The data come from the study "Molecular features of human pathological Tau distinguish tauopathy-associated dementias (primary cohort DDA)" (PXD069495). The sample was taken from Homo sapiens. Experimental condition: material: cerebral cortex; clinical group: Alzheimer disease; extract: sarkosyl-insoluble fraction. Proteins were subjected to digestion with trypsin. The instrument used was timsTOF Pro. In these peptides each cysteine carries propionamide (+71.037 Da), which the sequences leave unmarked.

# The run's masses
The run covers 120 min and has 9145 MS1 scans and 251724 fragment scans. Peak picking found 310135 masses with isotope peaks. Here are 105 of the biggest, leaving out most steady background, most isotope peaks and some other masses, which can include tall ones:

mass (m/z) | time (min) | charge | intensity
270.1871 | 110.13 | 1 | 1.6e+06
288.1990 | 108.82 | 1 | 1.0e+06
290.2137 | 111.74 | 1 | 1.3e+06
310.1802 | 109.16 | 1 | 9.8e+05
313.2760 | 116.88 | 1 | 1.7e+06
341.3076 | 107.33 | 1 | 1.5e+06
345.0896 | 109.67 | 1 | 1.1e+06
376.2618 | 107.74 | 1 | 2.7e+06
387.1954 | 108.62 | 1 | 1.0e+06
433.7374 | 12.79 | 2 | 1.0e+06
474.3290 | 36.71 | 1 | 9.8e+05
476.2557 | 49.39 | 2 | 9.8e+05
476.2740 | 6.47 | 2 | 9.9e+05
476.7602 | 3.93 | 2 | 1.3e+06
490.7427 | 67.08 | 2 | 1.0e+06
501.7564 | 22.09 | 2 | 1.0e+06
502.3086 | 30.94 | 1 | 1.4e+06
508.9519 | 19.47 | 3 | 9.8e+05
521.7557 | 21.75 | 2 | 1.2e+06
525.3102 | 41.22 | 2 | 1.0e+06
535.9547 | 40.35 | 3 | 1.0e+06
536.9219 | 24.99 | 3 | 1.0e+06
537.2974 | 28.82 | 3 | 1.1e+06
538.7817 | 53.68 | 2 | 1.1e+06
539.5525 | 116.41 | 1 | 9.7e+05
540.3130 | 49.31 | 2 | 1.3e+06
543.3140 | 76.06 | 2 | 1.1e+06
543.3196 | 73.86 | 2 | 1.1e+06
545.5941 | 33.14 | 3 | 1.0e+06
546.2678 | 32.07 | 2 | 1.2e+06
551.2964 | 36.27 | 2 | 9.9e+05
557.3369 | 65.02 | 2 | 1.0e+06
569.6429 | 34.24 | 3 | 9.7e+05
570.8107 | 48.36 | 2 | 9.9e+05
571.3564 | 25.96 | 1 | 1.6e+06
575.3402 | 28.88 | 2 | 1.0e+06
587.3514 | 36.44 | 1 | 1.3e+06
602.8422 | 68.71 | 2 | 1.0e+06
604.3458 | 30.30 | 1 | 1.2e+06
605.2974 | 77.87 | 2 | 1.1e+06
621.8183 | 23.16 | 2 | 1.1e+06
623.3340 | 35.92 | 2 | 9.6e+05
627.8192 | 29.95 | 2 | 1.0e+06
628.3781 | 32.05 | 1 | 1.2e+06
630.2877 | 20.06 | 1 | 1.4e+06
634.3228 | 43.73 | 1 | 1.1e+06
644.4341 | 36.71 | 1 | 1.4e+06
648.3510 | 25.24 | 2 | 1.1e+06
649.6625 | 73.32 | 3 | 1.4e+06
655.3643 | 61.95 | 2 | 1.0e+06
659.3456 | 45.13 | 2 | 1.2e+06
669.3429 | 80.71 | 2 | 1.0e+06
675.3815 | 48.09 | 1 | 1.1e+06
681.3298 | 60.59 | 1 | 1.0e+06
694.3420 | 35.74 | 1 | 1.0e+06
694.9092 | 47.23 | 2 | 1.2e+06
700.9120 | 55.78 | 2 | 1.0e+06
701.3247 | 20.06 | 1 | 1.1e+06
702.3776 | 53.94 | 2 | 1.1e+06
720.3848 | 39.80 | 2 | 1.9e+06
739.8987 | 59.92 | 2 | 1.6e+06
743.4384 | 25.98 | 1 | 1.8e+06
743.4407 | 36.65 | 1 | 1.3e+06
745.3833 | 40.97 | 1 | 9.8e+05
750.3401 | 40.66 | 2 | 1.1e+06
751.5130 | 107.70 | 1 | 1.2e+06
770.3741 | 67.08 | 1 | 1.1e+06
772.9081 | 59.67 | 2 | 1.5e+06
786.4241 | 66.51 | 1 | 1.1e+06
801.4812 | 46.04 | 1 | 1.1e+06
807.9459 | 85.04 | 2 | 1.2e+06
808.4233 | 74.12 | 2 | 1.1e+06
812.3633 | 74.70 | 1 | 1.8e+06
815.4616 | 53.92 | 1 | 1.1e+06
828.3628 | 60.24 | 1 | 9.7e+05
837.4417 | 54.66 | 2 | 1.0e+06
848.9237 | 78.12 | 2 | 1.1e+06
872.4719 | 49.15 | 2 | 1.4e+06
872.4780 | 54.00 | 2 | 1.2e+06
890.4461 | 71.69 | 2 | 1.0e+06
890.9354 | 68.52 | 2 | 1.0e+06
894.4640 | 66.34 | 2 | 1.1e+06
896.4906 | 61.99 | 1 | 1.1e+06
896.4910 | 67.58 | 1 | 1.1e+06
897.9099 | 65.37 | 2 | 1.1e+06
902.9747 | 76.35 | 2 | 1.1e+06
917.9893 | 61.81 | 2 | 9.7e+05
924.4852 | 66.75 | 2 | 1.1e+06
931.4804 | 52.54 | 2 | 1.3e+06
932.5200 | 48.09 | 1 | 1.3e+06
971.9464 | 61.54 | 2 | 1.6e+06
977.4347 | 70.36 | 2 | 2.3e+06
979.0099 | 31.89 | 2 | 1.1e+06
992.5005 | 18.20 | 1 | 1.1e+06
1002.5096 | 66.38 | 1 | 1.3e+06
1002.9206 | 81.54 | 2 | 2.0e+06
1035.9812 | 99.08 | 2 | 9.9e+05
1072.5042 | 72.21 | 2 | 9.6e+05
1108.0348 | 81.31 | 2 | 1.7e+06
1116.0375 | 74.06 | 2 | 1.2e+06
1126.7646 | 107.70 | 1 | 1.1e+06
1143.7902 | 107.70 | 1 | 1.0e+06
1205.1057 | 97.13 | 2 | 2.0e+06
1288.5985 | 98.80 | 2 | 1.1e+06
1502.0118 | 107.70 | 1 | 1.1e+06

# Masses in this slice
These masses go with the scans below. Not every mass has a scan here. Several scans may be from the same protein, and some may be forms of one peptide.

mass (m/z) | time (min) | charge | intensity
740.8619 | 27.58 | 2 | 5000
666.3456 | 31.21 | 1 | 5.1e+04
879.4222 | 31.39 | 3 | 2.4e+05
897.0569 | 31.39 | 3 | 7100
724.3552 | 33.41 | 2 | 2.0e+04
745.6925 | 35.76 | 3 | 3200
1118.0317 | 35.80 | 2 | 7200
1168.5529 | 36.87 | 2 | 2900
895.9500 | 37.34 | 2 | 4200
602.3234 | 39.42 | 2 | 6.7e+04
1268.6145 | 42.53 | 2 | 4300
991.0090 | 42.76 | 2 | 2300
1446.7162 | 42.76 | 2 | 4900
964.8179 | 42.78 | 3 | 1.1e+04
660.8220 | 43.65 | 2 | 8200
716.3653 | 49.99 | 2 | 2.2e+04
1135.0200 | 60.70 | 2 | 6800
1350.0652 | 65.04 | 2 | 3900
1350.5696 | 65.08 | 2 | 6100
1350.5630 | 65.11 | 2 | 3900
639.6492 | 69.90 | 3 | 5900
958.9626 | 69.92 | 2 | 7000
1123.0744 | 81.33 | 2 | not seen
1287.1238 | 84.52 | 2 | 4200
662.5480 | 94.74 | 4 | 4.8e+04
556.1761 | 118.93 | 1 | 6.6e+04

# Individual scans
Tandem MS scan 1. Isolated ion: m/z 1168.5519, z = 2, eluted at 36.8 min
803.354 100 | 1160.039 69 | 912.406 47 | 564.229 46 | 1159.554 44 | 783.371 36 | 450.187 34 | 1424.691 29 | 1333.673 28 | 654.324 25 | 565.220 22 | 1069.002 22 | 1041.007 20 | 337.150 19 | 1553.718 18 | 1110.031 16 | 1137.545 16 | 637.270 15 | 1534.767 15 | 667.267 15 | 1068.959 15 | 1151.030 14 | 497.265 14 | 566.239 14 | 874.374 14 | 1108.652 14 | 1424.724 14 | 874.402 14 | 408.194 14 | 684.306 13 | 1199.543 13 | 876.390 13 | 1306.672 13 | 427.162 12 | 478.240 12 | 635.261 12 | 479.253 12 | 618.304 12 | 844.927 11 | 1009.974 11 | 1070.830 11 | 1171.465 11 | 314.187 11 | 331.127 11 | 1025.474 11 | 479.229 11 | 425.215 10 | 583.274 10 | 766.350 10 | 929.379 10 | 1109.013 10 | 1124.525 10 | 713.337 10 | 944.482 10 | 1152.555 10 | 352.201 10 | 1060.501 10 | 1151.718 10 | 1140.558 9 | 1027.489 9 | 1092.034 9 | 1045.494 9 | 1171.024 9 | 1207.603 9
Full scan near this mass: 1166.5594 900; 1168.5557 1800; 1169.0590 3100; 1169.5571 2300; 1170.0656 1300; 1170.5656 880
Proposed peptides:
1. AQGPAASAEEPKPVEAPAANSDQT, 0.99
Peaks accounted for: 803.35 = y8, 1160.04 = precursor-NH3^2+, 912.41 = b10, 564.23 = y5, 1159.55 = precursor-H2O^2+, 783.37 = b9, 450.19 = y4, 1424.69 = y14, 1333.67 = b14, 654.32 = b8, 1069.00 = y22^2+, 337.15 = b4-NH3, 1553.72 = y15, 1137.55 = b12, 874.40 = y9, 408.19 = b5-NH3, 1199.54 = y12, 478.24 = b6-H2O, 635.26 = y6, 331.13 = SDQ internal, 479.23 = b6-NH3, 425.22 = b5, 583.27 = b7, 766.35 = b9-NH3, 1109.01 = b23^2+, 1124.53 = y23-NH3^2+, 1060.50 = y22-NH3^2+

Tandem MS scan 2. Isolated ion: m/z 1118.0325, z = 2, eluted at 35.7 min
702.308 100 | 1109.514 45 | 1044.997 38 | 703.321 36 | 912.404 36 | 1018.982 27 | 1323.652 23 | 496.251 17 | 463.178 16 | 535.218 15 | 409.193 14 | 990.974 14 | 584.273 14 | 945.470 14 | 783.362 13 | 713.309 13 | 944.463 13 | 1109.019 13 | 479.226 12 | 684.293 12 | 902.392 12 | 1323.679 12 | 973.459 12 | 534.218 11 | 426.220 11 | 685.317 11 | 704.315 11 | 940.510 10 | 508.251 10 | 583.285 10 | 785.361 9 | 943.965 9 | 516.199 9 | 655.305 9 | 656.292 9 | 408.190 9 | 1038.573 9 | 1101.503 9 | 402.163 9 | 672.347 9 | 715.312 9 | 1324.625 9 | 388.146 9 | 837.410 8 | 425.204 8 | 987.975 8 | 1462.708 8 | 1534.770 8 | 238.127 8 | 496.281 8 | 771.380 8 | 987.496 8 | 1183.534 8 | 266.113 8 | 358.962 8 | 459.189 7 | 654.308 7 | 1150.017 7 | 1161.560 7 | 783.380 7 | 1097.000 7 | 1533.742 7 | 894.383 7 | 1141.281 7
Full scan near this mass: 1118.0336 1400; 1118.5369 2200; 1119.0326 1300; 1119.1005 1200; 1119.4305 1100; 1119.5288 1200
Compared with scan 1, the neutral mass is about 101.04 Da lighter. The peaks in common include scan 1's b7, b8, b9 and b10. Moved by the same mass: that scan's y6 to 534.22 (y5 here), y8 to 702.31 (y7 here), y14 to 1323.65 (y13 here).
Proposed peptides:
1. AQGPAASAEEPKPVEAPAANSDQ, 0.99
Peaks accounted for: 702.31 = y7, 1109.51 = precursor-NH3^2+, 1045.00 = b22^2+, 912.40 = b10, 1323.65 = y13, 496.25 = b6, 463.18 = y4, 783.36 = b9, 944.46 = b20^2+ iso1, 1109.02 = precursor-H2O^2+, 479.23 = b6-NH3, 684.29 = y7-H2O, 902.39 = y9, 534.22 = y5, 583.29 = b7, 943.97 = b20^2+, 516.20 = y5-H2O, 408.19 = b5-NH3, 388.15 = ANSD internal, 1462.71 = b15, 987.50 = b21^2+, 654.31 = b8, 1533.74 = b16, 894.38 = b10-H2O

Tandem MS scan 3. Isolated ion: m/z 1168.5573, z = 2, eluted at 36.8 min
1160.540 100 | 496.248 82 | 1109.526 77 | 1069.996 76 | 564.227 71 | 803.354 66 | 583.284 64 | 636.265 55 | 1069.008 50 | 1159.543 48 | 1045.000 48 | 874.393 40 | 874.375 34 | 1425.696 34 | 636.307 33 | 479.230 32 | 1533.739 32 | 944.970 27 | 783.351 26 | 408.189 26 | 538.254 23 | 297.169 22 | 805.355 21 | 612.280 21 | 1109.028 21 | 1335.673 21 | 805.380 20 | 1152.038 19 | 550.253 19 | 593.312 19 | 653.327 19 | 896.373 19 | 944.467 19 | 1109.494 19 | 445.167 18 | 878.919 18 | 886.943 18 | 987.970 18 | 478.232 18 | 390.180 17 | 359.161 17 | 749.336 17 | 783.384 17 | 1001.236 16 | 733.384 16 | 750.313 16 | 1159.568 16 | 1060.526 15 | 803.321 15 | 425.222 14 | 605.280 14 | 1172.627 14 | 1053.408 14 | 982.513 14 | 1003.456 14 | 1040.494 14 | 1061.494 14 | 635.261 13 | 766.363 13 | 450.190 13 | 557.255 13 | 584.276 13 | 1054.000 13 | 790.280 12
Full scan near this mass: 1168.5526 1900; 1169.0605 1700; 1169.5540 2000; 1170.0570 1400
The same precursor as scan 1 and at about the same time. Recurring here: that scan's b7, b23^2+, y4, y5, y6, y8, y9 and y22^2+.
Proposed peptides:
1. AQGPAASAEEPKPVEAPAANSDQT, 0.99
Peaks accounted for: 496.25 = b6, 564.23 = y5, 803.35 = y8, 583.28 = b7, 1069.01 = y22^2+, 1159.54 = precursor-H2O^2+, 1045.00 = b22^2+, 874.39 = y9, 636.31 = b8-H2O, 479.23 = b6-NH3, 1533.74 = b16, 783.35 = b9, 408.19 = b5-NH3, 1109.03 = b23^2+, 445.17 = NSDQ internal, 886.94 = b19^2+, 425.22 = b5, 1040.49 = y21^2+, 635.26 = y6, 450.19 = y4

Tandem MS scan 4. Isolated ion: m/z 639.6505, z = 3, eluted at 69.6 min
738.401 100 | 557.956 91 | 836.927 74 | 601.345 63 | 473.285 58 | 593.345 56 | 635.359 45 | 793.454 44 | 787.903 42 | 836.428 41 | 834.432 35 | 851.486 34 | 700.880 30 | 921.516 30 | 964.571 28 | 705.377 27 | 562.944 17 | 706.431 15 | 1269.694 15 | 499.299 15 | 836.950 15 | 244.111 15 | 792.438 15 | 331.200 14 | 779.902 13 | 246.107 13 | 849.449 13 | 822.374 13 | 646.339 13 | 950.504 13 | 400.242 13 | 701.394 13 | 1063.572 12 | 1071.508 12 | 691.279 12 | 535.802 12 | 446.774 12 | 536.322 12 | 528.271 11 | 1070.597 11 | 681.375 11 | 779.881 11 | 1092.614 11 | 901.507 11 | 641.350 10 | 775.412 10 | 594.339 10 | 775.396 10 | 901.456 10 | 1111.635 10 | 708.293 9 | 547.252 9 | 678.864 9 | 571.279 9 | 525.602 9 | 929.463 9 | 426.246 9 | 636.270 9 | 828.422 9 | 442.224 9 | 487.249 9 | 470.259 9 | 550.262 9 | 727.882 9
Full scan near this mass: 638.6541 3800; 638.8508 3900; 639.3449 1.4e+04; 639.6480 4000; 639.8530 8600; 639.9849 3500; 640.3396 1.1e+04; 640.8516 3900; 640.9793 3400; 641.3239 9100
Proposed peptides:
1. GGMPCMGTFLLHQGIQR, 0.99
Peaks accounted for: 738.40 = y6, 557.96 = y14^3+, 836.93 = y14^2+ iso1, 601.35 = y5, 473.29 = y4, 635.36 = y11^2+, 787.90 = y13^2+, 836.43 = y14^2+, 851.49 = y7, 700.88 = y12^2+, 964.57 = y8, 1111.64 = y9, 426.25 = y7^2+

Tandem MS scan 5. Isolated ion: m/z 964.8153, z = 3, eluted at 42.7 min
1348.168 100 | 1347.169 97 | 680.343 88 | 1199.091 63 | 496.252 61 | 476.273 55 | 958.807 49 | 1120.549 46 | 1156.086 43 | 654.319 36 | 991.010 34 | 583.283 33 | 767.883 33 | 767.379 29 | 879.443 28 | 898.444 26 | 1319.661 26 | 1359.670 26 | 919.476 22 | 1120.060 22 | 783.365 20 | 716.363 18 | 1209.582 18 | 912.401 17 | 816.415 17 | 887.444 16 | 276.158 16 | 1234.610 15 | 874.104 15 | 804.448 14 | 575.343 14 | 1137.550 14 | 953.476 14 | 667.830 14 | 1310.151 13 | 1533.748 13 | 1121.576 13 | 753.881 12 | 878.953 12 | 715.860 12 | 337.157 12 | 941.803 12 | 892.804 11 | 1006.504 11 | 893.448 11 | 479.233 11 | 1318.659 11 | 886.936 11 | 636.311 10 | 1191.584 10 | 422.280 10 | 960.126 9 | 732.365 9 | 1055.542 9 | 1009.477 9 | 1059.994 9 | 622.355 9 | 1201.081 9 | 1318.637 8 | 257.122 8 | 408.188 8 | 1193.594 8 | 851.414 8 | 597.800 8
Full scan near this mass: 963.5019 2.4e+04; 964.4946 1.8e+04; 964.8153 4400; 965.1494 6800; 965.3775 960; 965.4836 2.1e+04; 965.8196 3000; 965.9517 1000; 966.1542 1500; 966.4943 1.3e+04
Against scan 3, this peptide measures about 556.32 Da heavier. Recurring here: scan 3's b6, b7, b9, b16 and b19^2+. Moved by the same mass, divided by the ion's charge: scan 3's y4 to 1006.50 (y9 here), y5 to 1120.55 (y10 here), y6 to 1191.58 (y11 here), y8 to 1359.67 (y13 here), y21^2+ to 1318.66 (y26^2+ here).
Proposed peptides:
1. AQGPAASAEEPKPVEAPAANSDQTVTVKE, 0.99
Peaks accounted for: 1347.17 = y27^2+, 680.34 = y13^2+, 1199.09 = y23^2+, 496.25 = b6, 476.27 = y4, 958.81 = precursor-H2O^3+, 1120.55 = y10, 654.32 = b8, 991.01 = y19^2+, 583.28 = b7, 767.88 = b16^2+ iso1, 767.38 = b16^2+, 879.44 = y26^3+, 898.44 = y27^3+, 1359.67 = y13, 919.48 = y8, 1120.06 = y21^2+, 783.37 = b9, 716.36 = y14^2+ iso1, 912.40 = b10, 887.44 = b19^2+ iso1, 276.16 = y2, 1234.61 = b13, 804.45 = y7, 575.34 = y5, 1137.55 = b12, 1310.15 = y26-NH3^2+, 1533.75 = b16, 715.86 = y14^2+, 337.16 = b4-NH3, 1006.50 = y9, 479.23 = b6-NH3, 1318.66 = y26^2+, 886.94 = b19^2+, 636.31 = b8-H2O, 1191.58 = y11, 1055.54 = y20^2+, 622.36 = PKPVEA internal, 257.12 = b3, 408.19 = b5-NH3, 851.41 = b18^2+

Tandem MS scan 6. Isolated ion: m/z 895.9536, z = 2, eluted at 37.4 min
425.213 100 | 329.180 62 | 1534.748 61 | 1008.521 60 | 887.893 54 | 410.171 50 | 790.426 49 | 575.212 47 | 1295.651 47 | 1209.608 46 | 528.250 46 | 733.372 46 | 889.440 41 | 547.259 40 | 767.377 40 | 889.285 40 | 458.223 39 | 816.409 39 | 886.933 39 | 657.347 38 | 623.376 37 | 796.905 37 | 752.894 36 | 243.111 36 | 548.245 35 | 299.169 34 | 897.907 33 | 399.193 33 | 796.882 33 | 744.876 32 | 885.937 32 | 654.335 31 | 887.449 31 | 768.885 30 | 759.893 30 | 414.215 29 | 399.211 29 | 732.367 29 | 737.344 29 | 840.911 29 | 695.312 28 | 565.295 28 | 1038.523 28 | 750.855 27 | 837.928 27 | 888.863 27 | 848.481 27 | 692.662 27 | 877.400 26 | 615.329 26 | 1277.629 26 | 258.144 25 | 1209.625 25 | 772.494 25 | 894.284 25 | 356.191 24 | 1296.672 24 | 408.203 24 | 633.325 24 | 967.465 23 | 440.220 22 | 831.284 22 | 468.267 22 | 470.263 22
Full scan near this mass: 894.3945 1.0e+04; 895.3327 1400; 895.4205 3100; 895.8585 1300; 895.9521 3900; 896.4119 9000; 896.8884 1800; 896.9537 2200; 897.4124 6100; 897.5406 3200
Compared with scan 1, the neutral mass is about 545.20 Da lighter. Recurring here: that scan's b5. Shifted by that mass: scan 1's y12 to 654.34 (y7 here), y15 to 1008.52 (y10 here).
Proposed peptides:
1. AQGPAASAEEPKPVEAPAA, 0.55
Peaks accounted for: 425.21 = b5, 329.18 = y4, 1534.75 = y16, 1008.52 = y10, 1295.65 = y13, 767.38 = b16^2+, 458.22 = y5, 886.93 = precursor-H2O^2+, 654.34 = y7, 887.45 = precursor-NH3^2+, 565.30 = PVEAPA internal, 1277.63 = y13-H2O, 258.14 = y3, 440.22 = y5-H2O

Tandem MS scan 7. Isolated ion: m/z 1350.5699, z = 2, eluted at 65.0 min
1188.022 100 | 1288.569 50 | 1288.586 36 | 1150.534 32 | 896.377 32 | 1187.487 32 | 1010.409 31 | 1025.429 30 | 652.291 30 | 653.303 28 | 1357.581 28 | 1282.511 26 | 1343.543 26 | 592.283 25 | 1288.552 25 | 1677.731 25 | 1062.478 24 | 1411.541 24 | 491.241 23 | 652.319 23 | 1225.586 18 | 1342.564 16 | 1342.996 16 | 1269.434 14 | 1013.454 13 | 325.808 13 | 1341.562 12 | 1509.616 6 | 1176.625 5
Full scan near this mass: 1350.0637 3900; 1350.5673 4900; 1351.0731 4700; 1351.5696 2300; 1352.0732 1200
Proposed peptides:
1. YYPEVNEEEEEPEDEVQWTER as its M+1 isotope, 0.30
2. YYPEVN(deam)EEEEEPEDEVQWTER, 0.25
Either deamidation, or the instrument picked a heavier isotope.
Peaks accounted for (best match): 1288.59 = y10, 652.29 = b5, 1282.51 = b10, 1062.48 = y8, 1411.54 = b11, 1341.56 = precursor-NH3^2+

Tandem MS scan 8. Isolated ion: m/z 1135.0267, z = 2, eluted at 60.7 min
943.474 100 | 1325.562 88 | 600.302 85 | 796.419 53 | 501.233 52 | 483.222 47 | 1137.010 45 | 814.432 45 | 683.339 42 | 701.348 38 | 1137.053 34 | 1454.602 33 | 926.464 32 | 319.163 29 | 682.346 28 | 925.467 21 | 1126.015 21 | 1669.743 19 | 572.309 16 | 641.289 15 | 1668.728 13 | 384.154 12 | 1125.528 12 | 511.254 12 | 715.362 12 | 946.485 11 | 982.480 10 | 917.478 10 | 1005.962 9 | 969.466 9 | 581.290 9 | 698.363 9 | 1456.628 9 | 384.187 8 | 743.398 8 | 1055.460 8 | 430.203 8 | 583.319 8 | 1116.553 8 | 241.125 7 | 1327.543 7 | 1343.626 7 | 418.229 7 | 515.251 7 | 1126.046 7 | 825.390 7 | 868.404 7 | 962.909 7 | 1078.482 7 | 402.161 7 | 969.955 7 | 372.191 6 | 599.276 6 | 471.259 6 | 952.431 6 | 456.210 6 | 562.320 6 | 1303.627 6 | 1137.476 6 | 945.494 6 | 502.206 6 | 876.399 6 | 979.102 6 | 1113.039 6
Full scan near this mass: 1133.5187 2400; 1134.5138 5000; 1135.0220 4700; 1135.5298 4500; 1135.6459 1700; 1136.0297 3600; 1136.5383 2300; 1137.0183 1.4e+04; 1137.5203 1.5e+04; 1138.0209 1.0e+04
Proposed peptides:
1. GGSEAVVTLEPCEGADTYVN(deam)GK as its M+1 isotope, 0.60
Peaks accounted for: 943.47 = b10, 1325.56 = y12, 600.30 = b7, 796.42 = b9-H2O, 501.23 = b6, 483.22 = b6-H2O, 814.43 = b9, 683.34 = b8-H2O, 701.35 = b8, 1454.60 = y13, 926.46 = b10-H2O iso1, 319.16 = y3, 682.35 = y6, 925.47 = b10-H2O, 1126.02 = precursor-NH3^2+, 1669.74 = b17-H2O, 572.31 = a7, 1668.73 = y15, 384.15 = b5-H2O, 1125.53 = precursor-H2O^2+, 969.47 = y18^2+, 581.29 = y5, 1343.63 = b13, 418.23 = y4, 868.40 = y8, 402.16 = b5

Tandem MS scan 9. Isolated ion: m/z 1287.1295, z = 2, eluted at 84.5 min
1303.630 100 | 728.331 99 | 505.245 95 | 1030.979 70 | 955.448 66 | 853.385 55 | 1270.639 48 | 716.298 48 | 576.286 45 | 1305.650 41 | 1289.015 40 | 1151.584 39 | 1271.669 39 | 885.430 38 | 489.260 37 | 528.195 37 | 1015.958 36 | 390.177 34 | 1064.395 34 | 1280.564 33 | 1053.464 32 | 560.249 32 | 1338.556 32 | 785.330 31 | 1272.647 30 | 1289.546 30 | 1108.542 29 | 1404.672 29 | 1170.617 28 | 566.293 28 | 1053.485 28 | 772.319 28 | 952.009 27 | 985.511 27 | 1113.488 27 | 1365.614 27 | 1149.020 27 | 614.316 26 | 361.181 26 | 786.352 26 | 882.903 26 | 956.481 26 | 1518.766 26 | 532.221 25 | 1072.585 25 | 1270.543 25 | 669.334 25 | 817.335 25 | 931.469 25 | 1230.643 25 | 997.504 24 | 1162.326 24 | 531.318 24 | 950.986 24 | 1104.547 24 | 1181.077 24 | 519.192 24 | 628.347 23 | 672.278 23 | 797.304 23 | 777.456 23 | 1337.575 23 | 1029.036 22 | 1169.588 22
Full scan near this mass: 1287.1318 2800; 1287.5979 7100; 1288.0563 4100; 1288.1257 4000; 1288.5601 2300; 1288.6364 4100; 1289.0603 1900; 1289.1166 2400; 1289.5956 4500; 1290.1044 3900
Proposed peptides:
1. DPSMSPLGVATLTPSSTCPSLVEGR, 0.90
Peaks accounted for: 1303.63 = y12, 728.33 = b7, 955.45 = b10, 1270.64 = b13, 1151.58 = b12-H2O, 1404.67 = y13, 361.18 = y3, 931.47 = y8, 1181.08 = y23^2+, 1169.59 = b12

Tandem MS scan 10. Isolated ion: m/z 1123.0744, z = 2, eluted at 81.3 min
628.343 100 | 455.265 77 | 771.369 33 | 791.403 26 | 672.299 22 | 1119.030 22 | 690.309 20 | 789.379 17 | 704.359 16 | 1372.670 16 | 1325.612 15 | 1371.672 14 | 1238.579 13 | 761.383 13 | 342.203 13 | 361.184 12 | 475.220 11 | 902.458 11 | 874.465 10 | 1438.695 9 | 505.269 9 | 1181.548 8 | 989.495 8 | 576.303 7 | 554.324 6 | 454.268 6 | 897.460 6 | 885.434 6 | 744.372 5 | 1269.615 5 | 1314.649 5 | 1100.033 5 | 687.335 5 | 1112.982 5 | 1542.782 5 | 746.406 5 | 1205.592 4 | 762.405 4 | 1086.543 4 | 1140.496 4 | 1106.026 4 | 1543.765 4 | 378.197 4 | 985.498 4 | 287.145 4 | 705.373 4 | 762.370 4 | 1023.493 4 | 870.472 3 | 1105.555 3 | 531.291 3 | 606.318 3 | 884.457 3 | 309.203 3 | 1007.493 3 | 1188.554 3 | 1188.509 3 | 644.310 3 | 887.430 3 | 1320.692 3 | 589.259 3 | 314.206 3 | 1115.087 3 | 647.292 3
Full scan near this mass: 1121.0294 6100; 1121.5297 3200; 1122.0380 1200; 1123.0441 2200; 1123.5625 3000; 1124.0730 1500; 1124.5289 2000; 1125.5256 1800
Proposed peptides:
1. DLLYAQGLGDITDTNTVPGGPK, 0.99
Peaks accounted for: 455.27 = y5, 704.36 = b6, 1372.67 = y14 iso1, 1371.67 = y14, 761.38 = b7, 342.20 = b3, 874.47 = b8, 505.27 = b4, 576.30 = b5, 554.32 = y6, 1314.65 = y13, 687.34 = b6-NH3, 1086.54 = y11, 985.50 = y10, 870.47 = y9, 314.21 = a3
Probable co-eluting peptide: DLYANNVLSGGTTM(ox)YPGIADR/2 at m/z 1122.53, with 361.18 = y3, 531.29 = y5, 628.34 = y6, 791.40 = y7

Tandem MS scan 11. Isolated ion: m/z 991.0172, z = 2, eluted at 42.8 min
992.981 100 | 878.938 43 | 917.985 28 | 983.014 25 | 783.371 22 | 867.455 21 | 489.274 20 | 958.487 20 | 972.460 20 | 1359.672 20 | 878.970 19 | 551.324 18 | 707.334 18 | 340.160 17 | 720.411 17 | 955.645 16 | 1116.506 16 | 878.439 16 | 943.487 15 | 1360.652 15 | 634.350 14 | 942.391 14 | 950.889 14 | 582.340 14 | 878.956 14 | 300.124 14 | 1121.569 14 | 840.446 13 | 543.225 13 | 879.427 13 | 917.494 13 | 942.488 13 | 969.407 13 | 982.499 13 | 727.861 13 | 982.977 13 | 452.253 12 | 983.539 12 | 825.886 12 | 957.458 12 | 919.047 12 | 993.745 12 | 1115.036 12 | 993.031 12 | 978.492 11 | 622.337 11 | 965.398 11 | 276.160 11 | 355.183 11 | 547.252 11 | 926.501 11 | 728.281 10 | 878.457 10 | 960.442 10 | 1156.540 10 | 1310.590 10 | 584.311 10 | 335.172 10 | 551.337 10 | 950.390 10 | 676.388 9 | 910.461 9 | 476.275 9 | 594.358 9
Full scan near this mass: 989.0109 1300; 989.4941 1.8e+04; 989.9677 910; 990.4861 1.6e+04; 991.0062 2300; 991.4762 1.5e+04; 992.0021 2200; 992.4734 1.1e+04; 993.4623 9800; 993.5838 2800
Compared with scan 5, this peptide measures about 911.40 Da lighter. The two peak together, so the shorter may have broken off the longer in the ion source. Recurring here: scan 5's y2, y4 and y13.
Proposed peptides:
1. PKPVEAPAANSDQTVTVKE, 0.90
Peaks accounted for: 958.49 = b10-NH3, 1359.67 = y13, 551.32 = b5, 707.33 = y14-NH3^2+, 878.44 = y17^2+, 917.49 = b18^2+, 942.49 = y18^2+, 982.50 = precursor-NH3^2+, 276.16 = y2, 676.39 = y6, 476.28 = y4

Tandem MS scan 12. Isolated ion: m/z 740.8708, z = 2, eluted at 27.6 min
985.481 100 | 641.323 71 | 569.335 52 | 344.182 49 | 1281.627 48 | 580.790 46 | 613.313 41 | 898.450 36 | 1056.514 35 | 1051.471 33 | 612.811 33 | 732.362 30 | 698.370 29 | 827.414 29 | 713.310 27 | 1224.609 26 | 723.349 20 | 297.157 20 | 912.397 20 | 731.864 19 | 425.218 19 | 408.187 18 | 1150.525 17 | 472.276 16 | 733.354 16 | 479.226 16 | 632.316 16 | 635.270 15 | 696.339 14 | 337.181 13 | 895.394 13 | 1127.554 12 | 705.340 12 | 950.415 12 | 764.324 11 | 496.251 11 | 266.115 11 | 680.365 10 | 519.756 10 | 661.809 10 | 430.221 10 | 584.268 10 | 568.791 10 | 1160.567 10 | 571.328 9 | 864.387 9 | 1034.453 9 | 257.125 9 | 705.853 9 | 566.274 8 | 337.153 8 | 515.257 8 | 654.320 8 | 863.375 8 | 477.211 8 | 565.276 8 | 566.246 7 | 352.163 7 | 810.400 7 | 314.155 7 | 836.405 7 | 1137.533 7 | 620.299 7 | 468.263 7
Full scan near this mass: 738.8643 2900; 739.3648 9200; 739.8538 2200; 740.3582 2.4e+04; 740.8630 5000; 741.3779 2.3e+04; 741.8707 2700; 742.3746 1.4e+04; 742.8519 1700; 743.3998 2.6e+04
Relative to scan 2, the neutral mass is about 754.32 Da lighter. The peaks in common include scan 2's b6, b8 and b10. Shifted by that mass: scan 2's y13 to 569.34 (y5 here).
Proposed peptides:
1. AQGPAASAEEPKPVE, 0.99
Peaks accounted for: 985.48 = y9, 641.32 = y13^2+, 569.34 = y5, 344.18 = y3, 1281.63 = y13, 613.31 = y12^2+ iso1, 898.45 = y8, 1056.51 = y10, 612.81 = y12^2+, 732.36 = precursor-NH3^2+, 698.37 = y6, 827.41 = y7, 1224.61 = y12, 297.16 = GPAA internal, 912.40 = b10, 731.86 = precursor-H2O^2+, 425.22 = b5, 408.19 = b5-NH3, 472.28 = y4, 479.23 = b6-NH3, 632.32 = y13-H2O^2+, 696.34 = y14-H2O^2+, 1127.55 = y11, 705.34 = y14^2+, 496.25 = b6, 680.37 = y6-H2O, 519.76 = y10-H2O^2+, 257.13 = b3, 337.15 = b4-NH3, 654.32 = b8, 565.28 = b7-H2O, 810.40 = y7-NH3, 1137.53 = b12

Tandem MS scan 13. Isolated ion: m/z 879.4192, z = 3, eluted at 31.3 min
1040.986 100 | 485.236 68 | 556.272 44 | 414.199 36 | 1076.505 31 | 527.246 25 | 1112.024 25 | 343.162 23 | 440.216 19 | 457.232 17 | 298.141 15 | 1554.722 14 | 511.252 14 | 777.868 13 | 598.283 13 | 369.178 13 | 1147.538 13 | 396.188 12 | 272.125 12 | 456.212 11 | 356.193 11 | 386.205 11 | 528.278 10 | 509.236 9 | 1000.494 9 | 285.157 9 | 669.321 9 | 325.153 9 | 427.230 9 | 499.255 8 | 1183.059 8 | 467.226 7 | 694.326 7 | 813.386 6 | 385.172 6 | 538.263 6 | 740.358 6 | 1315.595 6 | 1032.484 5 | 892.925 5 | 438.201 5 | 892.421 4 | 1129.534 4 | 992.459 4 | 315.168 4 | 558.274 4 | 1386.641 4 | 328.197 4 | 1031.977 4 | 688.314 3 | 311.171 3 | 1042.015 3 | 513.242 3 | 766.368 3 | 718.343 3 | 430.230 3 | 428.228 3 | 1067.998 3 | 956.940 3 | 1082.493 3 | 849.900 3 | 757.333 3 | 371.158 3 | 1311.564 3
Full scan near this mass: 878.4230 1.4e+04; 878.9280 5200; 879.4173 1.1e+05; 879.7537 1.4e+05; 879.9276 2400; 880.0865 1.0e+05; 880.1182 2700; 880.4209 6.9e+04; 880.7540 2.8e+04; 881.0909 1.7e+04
Proposed peptides:
1. AAEAAAAPAESAAPAAGEEPSKEEGEPK, 0.99
Peaks accounted for: 1040.99 = y21^2+, 485.24 = b6, 556.27 = b7, 414.20 = b5, 1076.51 = y22^2+, 527.25 = PAESAA internal, 1112.02 = y23^2+, 343.16 = b4, 298.14 = PAE internal, 1554.72 = y15, 777.87 = y15^2+, 369.18 = APAE internal, 1147.54 = y24^2+, 396.19 = b5-H2O, 272.13 = b3, 456.21 = PAESA internal, 386.21 = a5, 528.28 = a7, 1000.49 = y9, 285.16 = AAAA internal, 325.15 = b4-H2O, 1183.06 = y25^2+, 467.23 = b6-H2O, 813.39 = y16^2+, 385.17 = PAES internal, 538.26 = b7-H2O, 1315.60 = y12, 1032.48 = y21-H2O^2+ iso1, 892.93 = y18^2+ iso1, 892.42 = y18^2+, 1129.53 = y10, 992.46 = y20^2+, 315.17 = a4, 1386.64 = y13, 1031.98 = y21-H2O^2+, 688.31 = y6, 311.17 = AAAP internal, 430.23 = y4, 1068.00 = y22-NH3^2+, 956.94 = y19^2+

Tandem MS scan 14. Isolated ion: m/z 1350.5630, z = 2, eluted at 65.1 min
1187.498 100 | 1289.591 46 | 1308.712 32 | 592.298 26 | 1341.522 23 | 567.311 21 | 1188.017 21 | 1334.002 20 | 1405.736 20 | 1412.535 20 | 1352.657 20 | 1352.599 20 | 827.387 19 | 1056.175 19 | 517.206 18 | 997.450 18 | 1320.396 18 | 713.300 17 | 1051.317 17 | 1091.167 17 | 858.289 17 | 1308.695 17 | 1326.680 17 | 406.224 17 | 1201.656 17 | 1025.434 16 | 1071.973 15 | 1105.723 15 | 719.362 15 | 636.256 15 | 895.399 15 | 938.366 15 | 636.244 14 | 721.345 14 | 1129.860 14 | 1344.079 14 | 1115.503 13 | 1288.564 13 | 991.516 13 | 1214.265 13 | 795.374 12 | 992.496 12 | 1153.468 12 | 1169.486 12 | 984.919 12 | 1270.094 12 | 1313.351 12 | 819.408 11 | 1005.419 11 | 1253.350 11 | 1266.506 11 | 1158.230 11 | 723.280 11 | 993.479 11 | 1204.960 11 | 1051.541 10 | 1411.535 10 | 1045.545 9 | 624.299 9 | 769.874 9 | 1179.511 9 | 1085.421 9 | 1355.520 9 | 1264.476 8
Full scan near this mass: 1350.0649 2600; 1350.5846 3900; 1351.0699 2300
Proposed peptides:
1. YYPEVNEEEEEPEDEVQ(deam)WTER, 0.20
2. YYPEVN(deam)EEEEEPEDEVQWTER, 0.20
3. YYPEVNEEEEEPEDEVQWTER(cit), 0.05
The fragments leave the site open.
Peaks accounted for (best match): 1187.50 = y19^2+, 895.40 = b7, 1153.47 = b9, 819.41 = y6, 1411.54 = b11, 1264.48 = b10-H2O

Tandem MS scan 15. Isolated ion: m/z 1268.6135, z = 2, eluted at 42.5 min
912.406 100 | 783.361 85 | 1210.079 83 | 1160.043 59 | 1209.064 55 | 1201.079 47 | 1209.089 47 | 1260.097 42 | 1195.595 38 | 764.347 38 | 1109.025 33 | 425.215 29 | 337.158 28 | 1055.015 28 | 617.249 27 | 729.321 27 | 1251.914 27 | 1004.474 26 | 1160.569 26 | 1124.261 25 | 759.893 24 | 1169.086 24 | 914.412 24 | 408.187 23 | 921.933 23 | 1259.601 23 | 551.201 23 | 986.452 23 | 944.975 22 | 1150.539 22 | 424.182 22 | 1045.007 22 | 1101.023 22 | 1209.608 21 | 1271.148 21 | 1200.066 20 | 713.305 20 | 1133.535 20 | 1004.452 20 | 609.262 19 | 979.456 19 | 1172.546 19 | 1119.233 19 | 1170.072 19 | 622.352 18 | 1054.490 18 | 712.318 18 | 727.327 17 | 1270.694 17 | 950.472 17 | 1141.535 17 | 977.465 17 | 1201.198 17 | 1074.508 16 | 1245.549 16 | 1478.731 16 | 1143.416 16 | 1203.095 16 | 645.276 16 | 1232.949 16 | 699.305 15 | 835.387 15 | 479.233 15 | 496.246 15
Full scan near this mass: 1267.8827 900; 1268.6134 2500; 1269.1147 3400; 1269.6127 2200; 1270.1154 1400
Relative to scan 3, this peptide measures about 200.11 Da heavier. Recurring here: that scan's b5, b6, b9, b22^2+ and b23^2+. Shifted by that mass, divided by the ion's charge: scan 3's y5 to 764.35 (y7 here), y6 to 835.39 (y8 here), y9 to 1074.51 (y11 here), y22^2+ to 1169.09 (y24^2+ here).
Proposed peptides:
1. AQGPAASAEEPKPVEAPAANSDQTVT, 0.75
Peaks accounted for: 912.41 = b10, 783.36 = b9, 1160.04 = y24-H2O^2+, 1209.09 = b25^2+, 1260.10 = precursor-NH3^2+, 764.35 = y7, 1109.03 = b23^2+, 425.22 = b5, 1160.57 = y24-NH3^2+, 1169.09 = y24^2+, 408.19 = b5-NH3, 1259.60 = precursor-H2O^2+, 986.45 = y10-NH3, 1150.54 = b24-H2O^2+, 1045.01 = b22^2+, 1200.07 = b25-H2O^2+, 622.35 = PKPVEA internal, 977.47 = y19^2+, 1074.51 = y11, 835.39 = y8, 479.23 = b6-NH3, 496.25 = b6

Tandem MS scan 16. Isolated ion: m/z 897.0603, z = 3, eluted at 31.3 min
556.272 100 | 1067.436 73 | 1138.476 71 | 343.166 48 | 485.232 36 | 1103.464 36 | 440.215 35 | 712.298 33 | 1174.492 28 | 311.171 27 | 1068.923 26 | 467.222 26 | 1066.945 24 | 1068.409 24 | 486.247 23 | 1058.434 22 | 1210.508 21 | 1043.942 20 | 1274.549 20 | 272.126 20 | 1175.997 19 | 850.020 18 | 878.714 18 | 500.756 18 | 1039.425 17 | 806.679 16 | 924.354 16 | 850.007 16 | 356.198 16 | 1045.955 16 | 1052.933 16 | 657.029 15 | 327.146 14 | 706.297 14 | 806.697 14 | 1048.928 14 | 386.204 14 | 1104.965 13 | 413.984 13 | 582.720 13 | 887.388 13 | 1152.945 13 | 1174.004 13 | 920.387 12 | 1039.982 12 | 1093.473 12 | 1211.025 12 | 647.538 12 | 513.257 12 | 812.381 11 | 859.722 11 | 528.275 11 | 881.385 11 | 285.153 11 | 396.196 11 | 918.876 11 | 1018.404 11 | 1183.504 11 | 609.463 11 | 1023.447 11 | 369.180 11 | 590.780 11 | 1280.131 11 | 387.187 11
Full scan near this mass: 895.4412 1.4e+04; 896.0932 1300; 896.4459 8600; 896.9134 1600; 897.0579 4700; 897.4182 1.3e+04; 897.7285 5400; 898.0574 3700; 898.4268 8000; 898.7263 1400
Proposed peptides:
1. AAEAAAAPAESAAPAAGEEPSKEEGEPK with an iron(III) ion in place of three protons (+52.911 Da); the site is not settled, 0.40
Peaks accounted for: 556.27 = b7, 1067.44 = y21^2+, 1138.48 = y23^2+, 343.17 = b4, 485.23 = b6, 311.17 = AAAP internal, 467.22 = b6-H2O, 1058.43 = y21-H2O^2+, 272.13 = b3, 500.76 = y9^2+, 806.68 = y25^3+, 1174.00 = y24^2+, 528.28 = a7, 285.15 = AAAA internal, 918.88 = y18^2+, 369.18 = APAE internal, 387.19 = KEE internal

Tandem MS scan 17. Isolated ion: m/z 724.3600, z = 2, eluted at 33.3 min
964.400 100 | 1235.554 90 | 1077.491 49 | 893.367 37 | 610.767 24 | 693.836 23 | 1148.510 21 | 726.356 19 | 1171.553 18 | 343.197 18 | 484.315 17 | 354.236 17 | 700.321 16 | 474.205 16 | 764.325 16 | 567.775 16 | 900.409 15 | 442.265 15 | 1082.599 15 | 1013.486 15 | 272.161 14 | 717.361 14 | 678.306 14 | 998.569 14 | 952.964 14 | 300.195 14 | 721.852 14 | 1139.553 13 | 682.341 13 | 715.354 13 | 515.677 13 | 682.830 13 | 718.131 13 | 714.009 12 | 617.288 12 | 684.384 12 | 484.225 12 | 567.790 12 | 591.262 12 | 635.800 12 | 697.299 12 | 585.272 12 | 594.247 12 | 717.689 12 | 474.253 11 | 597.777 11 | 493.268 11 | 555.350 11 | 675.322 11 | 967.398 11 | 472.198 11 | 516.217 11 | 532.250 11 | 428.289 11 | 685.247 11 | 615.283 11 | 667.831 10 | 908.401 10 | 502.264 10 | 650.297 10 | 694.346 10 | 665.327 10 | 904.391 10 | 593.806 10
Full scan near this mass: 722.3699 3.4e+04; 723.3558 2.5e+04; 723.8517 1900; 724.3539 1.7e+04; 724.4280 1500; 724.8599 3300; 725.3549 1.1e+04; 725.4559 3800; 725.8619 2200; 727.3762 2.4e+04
Proposed peptides:
1. VISALAEM(ox)DSGPNK, 0.99
Peaks accounted for: 964.40 = y9, 1235.55 = y12, 1077.49 = y10, 893.37 = y8, 1148.51 = y11, 1171.55 = y12-CH4SO, 343.20 = SALA internal, 484.32 = b5, 700.32 = y7-CH4SO, 764.33 = y7, 900.41 = y9-CH4SO, 1013.49 = y10-CH4SO, 272.16 = ISA internal, 300.20 = b3, 715.35 = precursor-H2O^2+, 617.29 = y6, 684.38 = b7, 555.35 = b6, 502.26 = y5

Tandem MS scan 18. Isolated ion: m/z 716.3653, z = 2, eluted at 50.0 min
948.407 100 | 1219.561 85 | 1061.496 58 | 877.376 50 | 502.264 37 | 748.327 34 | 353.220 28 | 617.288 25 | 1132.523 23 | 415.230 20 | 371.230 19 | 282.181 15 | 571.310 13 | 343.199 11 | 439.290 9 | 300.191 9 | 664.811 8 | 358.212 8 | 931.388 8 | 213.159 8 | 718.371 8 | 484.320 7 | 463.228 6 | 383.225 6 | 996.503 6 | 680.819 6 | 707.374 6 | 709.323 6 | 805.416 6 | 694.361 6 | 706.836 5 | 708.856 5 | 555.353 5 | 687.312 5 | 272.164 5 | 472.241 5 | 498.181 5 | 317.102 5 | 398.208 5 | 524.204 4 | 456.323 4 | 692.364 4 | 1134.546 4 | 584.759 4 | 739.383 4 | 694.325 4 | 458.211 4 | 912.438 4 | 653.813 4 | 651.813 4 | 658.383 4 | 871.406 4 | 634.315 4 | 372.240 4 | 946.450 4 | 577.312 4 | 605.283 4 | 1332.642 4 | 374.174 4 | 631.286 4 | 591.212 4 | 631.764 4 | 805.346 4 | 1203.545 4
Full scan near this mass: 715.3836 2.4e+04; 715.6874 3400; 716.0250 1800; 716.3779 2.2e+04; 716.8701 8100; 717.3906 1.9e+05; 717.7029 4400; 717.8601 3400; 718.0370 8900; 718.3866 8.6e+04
Relative to scan 17, the neutral mass is about 15.99 Da lighter. The peaks in common include scan 17's b3, b5, b6, y5 and y6. Shifted by that mass: that scan's y7 to 748.33, y8 to 877.38, y9 to 948.41, y10 to 1061.50, y11 to 1132.52.
Proposed peptides:
1. VISALAEMDSGPNK, 0.99
Peaks accounted for: 948.41 = y9, 1219.56 = y12, 1061.50 = y10, 877.38 = y8, 502.26 = y5, 748.33 = y7, 353.22 = b4-H2O, 617.29 = y6, 1132.52 = y11, 415.23 = y4, 371.23 = b4, 282.18 = b3-H2O, 343.20 = SALA internal, 300.19 = b3, 358.21 = y3, 931.39 = y9-NH3, 213.16 = b2, 484.32 = b5, 555.35 = b6, 398.21 = y4-NH3, 912.44 = b9-H2O, 1332.64 = y13

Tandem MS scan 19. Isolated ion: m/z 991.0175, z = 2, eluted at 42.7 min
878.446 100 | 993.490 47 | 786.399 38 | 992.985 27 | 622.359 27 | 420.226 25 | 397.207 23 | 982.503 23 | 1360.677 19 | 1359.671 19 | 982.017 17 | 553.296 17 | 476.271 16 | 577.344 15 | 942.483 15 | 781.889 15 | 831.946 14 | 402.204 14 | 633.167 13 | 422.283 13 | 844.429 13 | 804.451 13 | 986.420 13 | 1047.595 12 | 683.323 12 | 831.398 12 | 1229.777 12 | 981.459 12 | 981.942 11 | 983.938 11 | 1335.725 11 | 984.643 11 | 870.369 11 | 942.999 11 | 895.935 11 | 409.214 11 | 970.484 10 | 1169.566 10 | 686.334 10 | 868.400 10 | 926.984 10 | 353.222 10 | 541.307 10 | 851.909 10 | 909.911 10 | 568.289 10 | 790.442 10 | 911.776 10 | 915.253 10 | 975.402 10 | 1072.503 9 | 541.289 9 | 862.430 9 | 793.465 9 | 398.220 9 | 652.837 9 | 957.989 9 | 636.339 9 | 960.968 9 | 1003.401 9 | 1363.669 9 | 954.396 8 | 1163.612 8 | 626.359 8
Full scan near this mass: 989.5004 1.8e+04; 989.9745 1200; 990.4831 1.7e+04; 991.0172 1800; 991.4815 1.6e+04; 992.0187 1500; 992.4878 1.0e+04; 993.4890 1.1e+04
Same precursor as scan 11 and at about the same time. The peaks in common include scan 11's y4, y13, y17^2+ and y18^2+.
Proposed peptides:
1. PKPVEAPAANSDQTVTVKE, 0.85
Peaks accounted for: 878.45 = y17^2+, 622.36 = b6, 397.21 = PVEA internal, 982.50 = precursor-NH3^2+, 1360.68 = y13 iso1, 1359.67 = y13, 982.02 = precursor-H2O^2+, 476.27 = y4, 942.48 = y18^2+, 422.28 = b4, 844.43 = b17-H2O^2+, 804.45 = y7, 790.44 = b8

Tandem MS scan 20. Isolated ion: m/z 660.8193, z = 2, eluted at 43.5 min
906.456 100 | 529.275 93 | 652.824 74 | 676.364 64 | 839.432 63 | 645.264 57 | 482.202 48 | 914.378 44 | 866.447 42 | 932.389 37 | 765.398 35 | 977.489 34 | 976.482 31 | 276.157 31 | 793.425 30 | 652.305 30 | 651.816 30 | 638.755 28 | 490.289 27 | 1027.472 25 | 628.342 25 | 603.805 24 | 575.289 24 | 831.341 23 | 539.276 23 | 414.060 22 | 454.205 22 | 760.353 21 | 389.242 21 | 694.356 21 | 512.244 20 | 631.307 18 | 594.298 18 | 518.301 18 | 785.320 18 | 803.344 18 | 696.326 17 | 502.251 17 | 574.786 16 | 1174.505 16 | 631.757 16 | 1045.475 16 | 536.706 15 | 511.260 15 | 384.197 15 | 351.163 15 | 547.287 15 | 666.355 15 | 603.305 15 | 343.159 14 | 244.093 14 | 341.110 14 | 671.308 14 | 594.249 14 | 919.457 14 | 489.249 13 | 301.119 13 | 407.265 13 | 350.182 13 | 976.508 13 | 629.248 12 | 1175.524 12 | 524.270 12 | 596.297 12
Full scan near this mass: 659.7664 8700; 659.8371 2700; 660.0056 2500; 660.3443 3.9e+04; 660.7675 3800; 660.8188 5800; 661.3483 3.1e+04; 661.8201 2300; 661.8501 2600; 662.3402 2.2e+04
Proposed peptides:
1. N(deam)GATHYWTLEK, 0.99
Peaks accounted for: 676.36 = y5, 839.43 = y6, 645.26 = b6, 482.20 = b5, 914.38 = b8-H2O, 932.39 = b8, 977.49 = y7 iso1, 976.48 = y7, 276.16 = y2, 652.31 = precursor-NH3^2+, 651.82 = precursor-H2O^2+, 490.29 = y4, 1027.47 = b9-H2O, 831.34 = b7, 539.28 = y8^2+, 454.21 = a5, 389.24 = y3, 594.30 = y10-H2O^2+, 803.34 = a7, 574.79 = y9^2+, 1174.51 = b10, 1045.48 = b9, 603.31 = y10^2+, 244.09 = b3

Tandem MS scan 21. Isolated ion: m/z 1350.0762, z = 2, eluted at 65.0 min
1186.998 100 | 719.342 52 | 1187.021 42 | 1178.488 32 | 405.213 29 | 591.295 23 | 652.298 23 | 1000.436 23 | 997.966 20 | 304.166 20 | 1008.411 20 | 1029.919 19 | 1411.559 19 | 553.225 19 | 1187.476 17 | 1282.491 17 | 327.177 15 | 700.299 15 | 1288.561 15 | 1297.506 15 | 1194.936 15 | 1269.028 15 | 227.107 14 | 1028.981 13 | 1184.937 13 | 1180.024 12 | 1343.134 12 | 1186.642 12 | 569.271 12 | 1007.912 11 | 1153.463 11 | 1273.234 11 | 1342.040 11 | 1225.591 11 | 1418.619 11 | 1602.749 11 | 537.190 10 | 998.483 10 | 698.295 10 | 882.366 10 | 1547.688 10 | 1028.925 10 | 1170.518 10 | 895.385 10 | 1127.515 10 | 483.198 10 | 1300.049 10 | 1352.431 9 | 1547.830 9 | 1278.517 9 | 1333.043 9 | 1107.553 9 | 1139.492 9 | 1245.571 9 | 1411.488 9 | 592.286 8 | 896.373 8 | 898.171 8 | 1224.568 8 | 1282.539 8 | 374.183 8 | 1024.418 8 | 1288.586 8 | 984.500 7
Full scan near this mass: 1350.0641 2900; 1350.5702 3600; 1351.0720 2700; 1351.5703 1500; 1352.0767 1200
Proposed peptides:
1. YYPEVNEEEEEPEDEVQWTER, 0.99
Peaks accounted for: 1187.00 = y19^2+, 719.34 = y5, 1178.49 = y19-NH3^2+, 405.21 = y3, 591.30 = y4, 652.30 = b5, 304.17 = y2, 1411.56 = b11, 553.23 = b4, 1282.49 = b10, 700.30 = y11-H2O^2+, 1153.46 = b9, 698.30 = PEVNEE internal, 895.39 = b7, 1024.42 = b8, 1288.59 = y10

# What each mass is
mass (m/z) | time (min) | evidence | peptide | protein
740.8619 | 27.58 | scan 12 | AQGPAASAEEPKPVE | BASP1
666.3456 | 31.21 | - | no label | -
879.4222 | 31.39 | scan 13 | AAEAAAAPAESAAPAAGEEPSKEEGEPK | BASP1
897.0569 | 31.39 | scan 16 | AAEAAAAPAESAAPAAGEEPSKEEGEPK + an iron(III) ion in place of three protons (+52.911 Da) (site open) (only a guess) | BASP1, if the peptide is right
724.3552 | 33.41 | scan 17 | VISALAEM(ox)DSGPNK | KIF1A
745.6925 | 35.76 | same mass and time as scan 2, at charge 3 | AQGPAASAEEPKPVEAPAANSDQ | BASP1
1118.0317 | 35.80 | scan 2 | AQGPAASAEEPKPVEAPAANSDQ | BASP1
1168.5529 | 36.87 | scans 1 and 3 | AQGPAASAEEPKPVEAPAANSDQT | BASP1
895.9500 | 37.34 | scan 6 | AQGPAASAEEPKPVEAPAA (uncertain) | BASP1, if the peptide is right
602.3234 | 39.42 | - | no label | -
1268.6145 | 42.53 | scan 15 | AQGPAASAEEPKPVEAPAANSDQTVT (uncertain) | BASP1, if the peptide is right
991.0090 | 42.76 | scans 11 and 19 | PKPVEAPAANSDQTVTVKE | BASP1
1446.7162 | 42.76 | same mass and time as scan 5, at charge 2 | AQGPAASAEEPKPVEAPAANSDQTVTVKE | BASP1
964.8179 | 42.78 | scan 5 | AQGPAASAEEPKPVEAPAANSDQTVTVKE | BASP1
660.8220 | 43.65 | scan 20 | N(deam)GATHYWTLEK | KIF1A
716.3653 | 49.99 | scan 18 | VISALAEMDSGPNK | KIF1A
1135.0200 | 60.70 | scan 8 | GGSEAVVTLEPCEGADTYVN(deam)GK as its M+1 isotope (uncertain) | KIF1A, if the peptide is right
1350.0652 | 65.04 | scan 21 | YYPEVNEEEEEPEDEVQWTER | KIF1A
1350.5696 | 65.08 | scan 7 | YYPEVNEEEEEPEDEVQWTER as its M+1 isotope (only a guess) | KIF1A, if the peptide is right
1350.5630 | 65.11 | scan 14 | YYPEVNEEEEEPEDEVQ(deam)WTER (only a guess) | KIF1A, if the peptide is right
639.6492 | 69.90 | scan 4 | GGMPCMGTFLLHQGIQR | KIF1A
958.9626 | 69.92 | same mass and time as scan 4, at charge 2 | GGMPCMGTFLLHQGIQR | KIF1A
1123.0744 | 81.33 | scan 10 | DLLYAQGLGDITDTNTVPGGPK | a variant or close relative of KIF1A
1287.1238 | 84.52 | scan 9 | DPSMSPLGVATLTPSSTCPSLVEGR | KIF1A
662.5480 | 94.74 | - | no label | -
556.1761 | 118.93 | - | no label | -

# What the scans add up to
- Scans 1, 2, 3, 5, 11, 12, 13 and 19: 6 peptides of Brain acid soluble protein 1 (BASP1, P80723). These scans cover residues 122-149 and 199-227 of its 227 residues. Scans 6, 15 and 16 may belong here too.
- Scans 4, 9, 10, 17, 18, 20 and 21: 6 peptides of Kinesin-like protein KIF1A (KIF1A, Q12756) or of its close relatives. Scans 7, 8 and 14 may belong here too.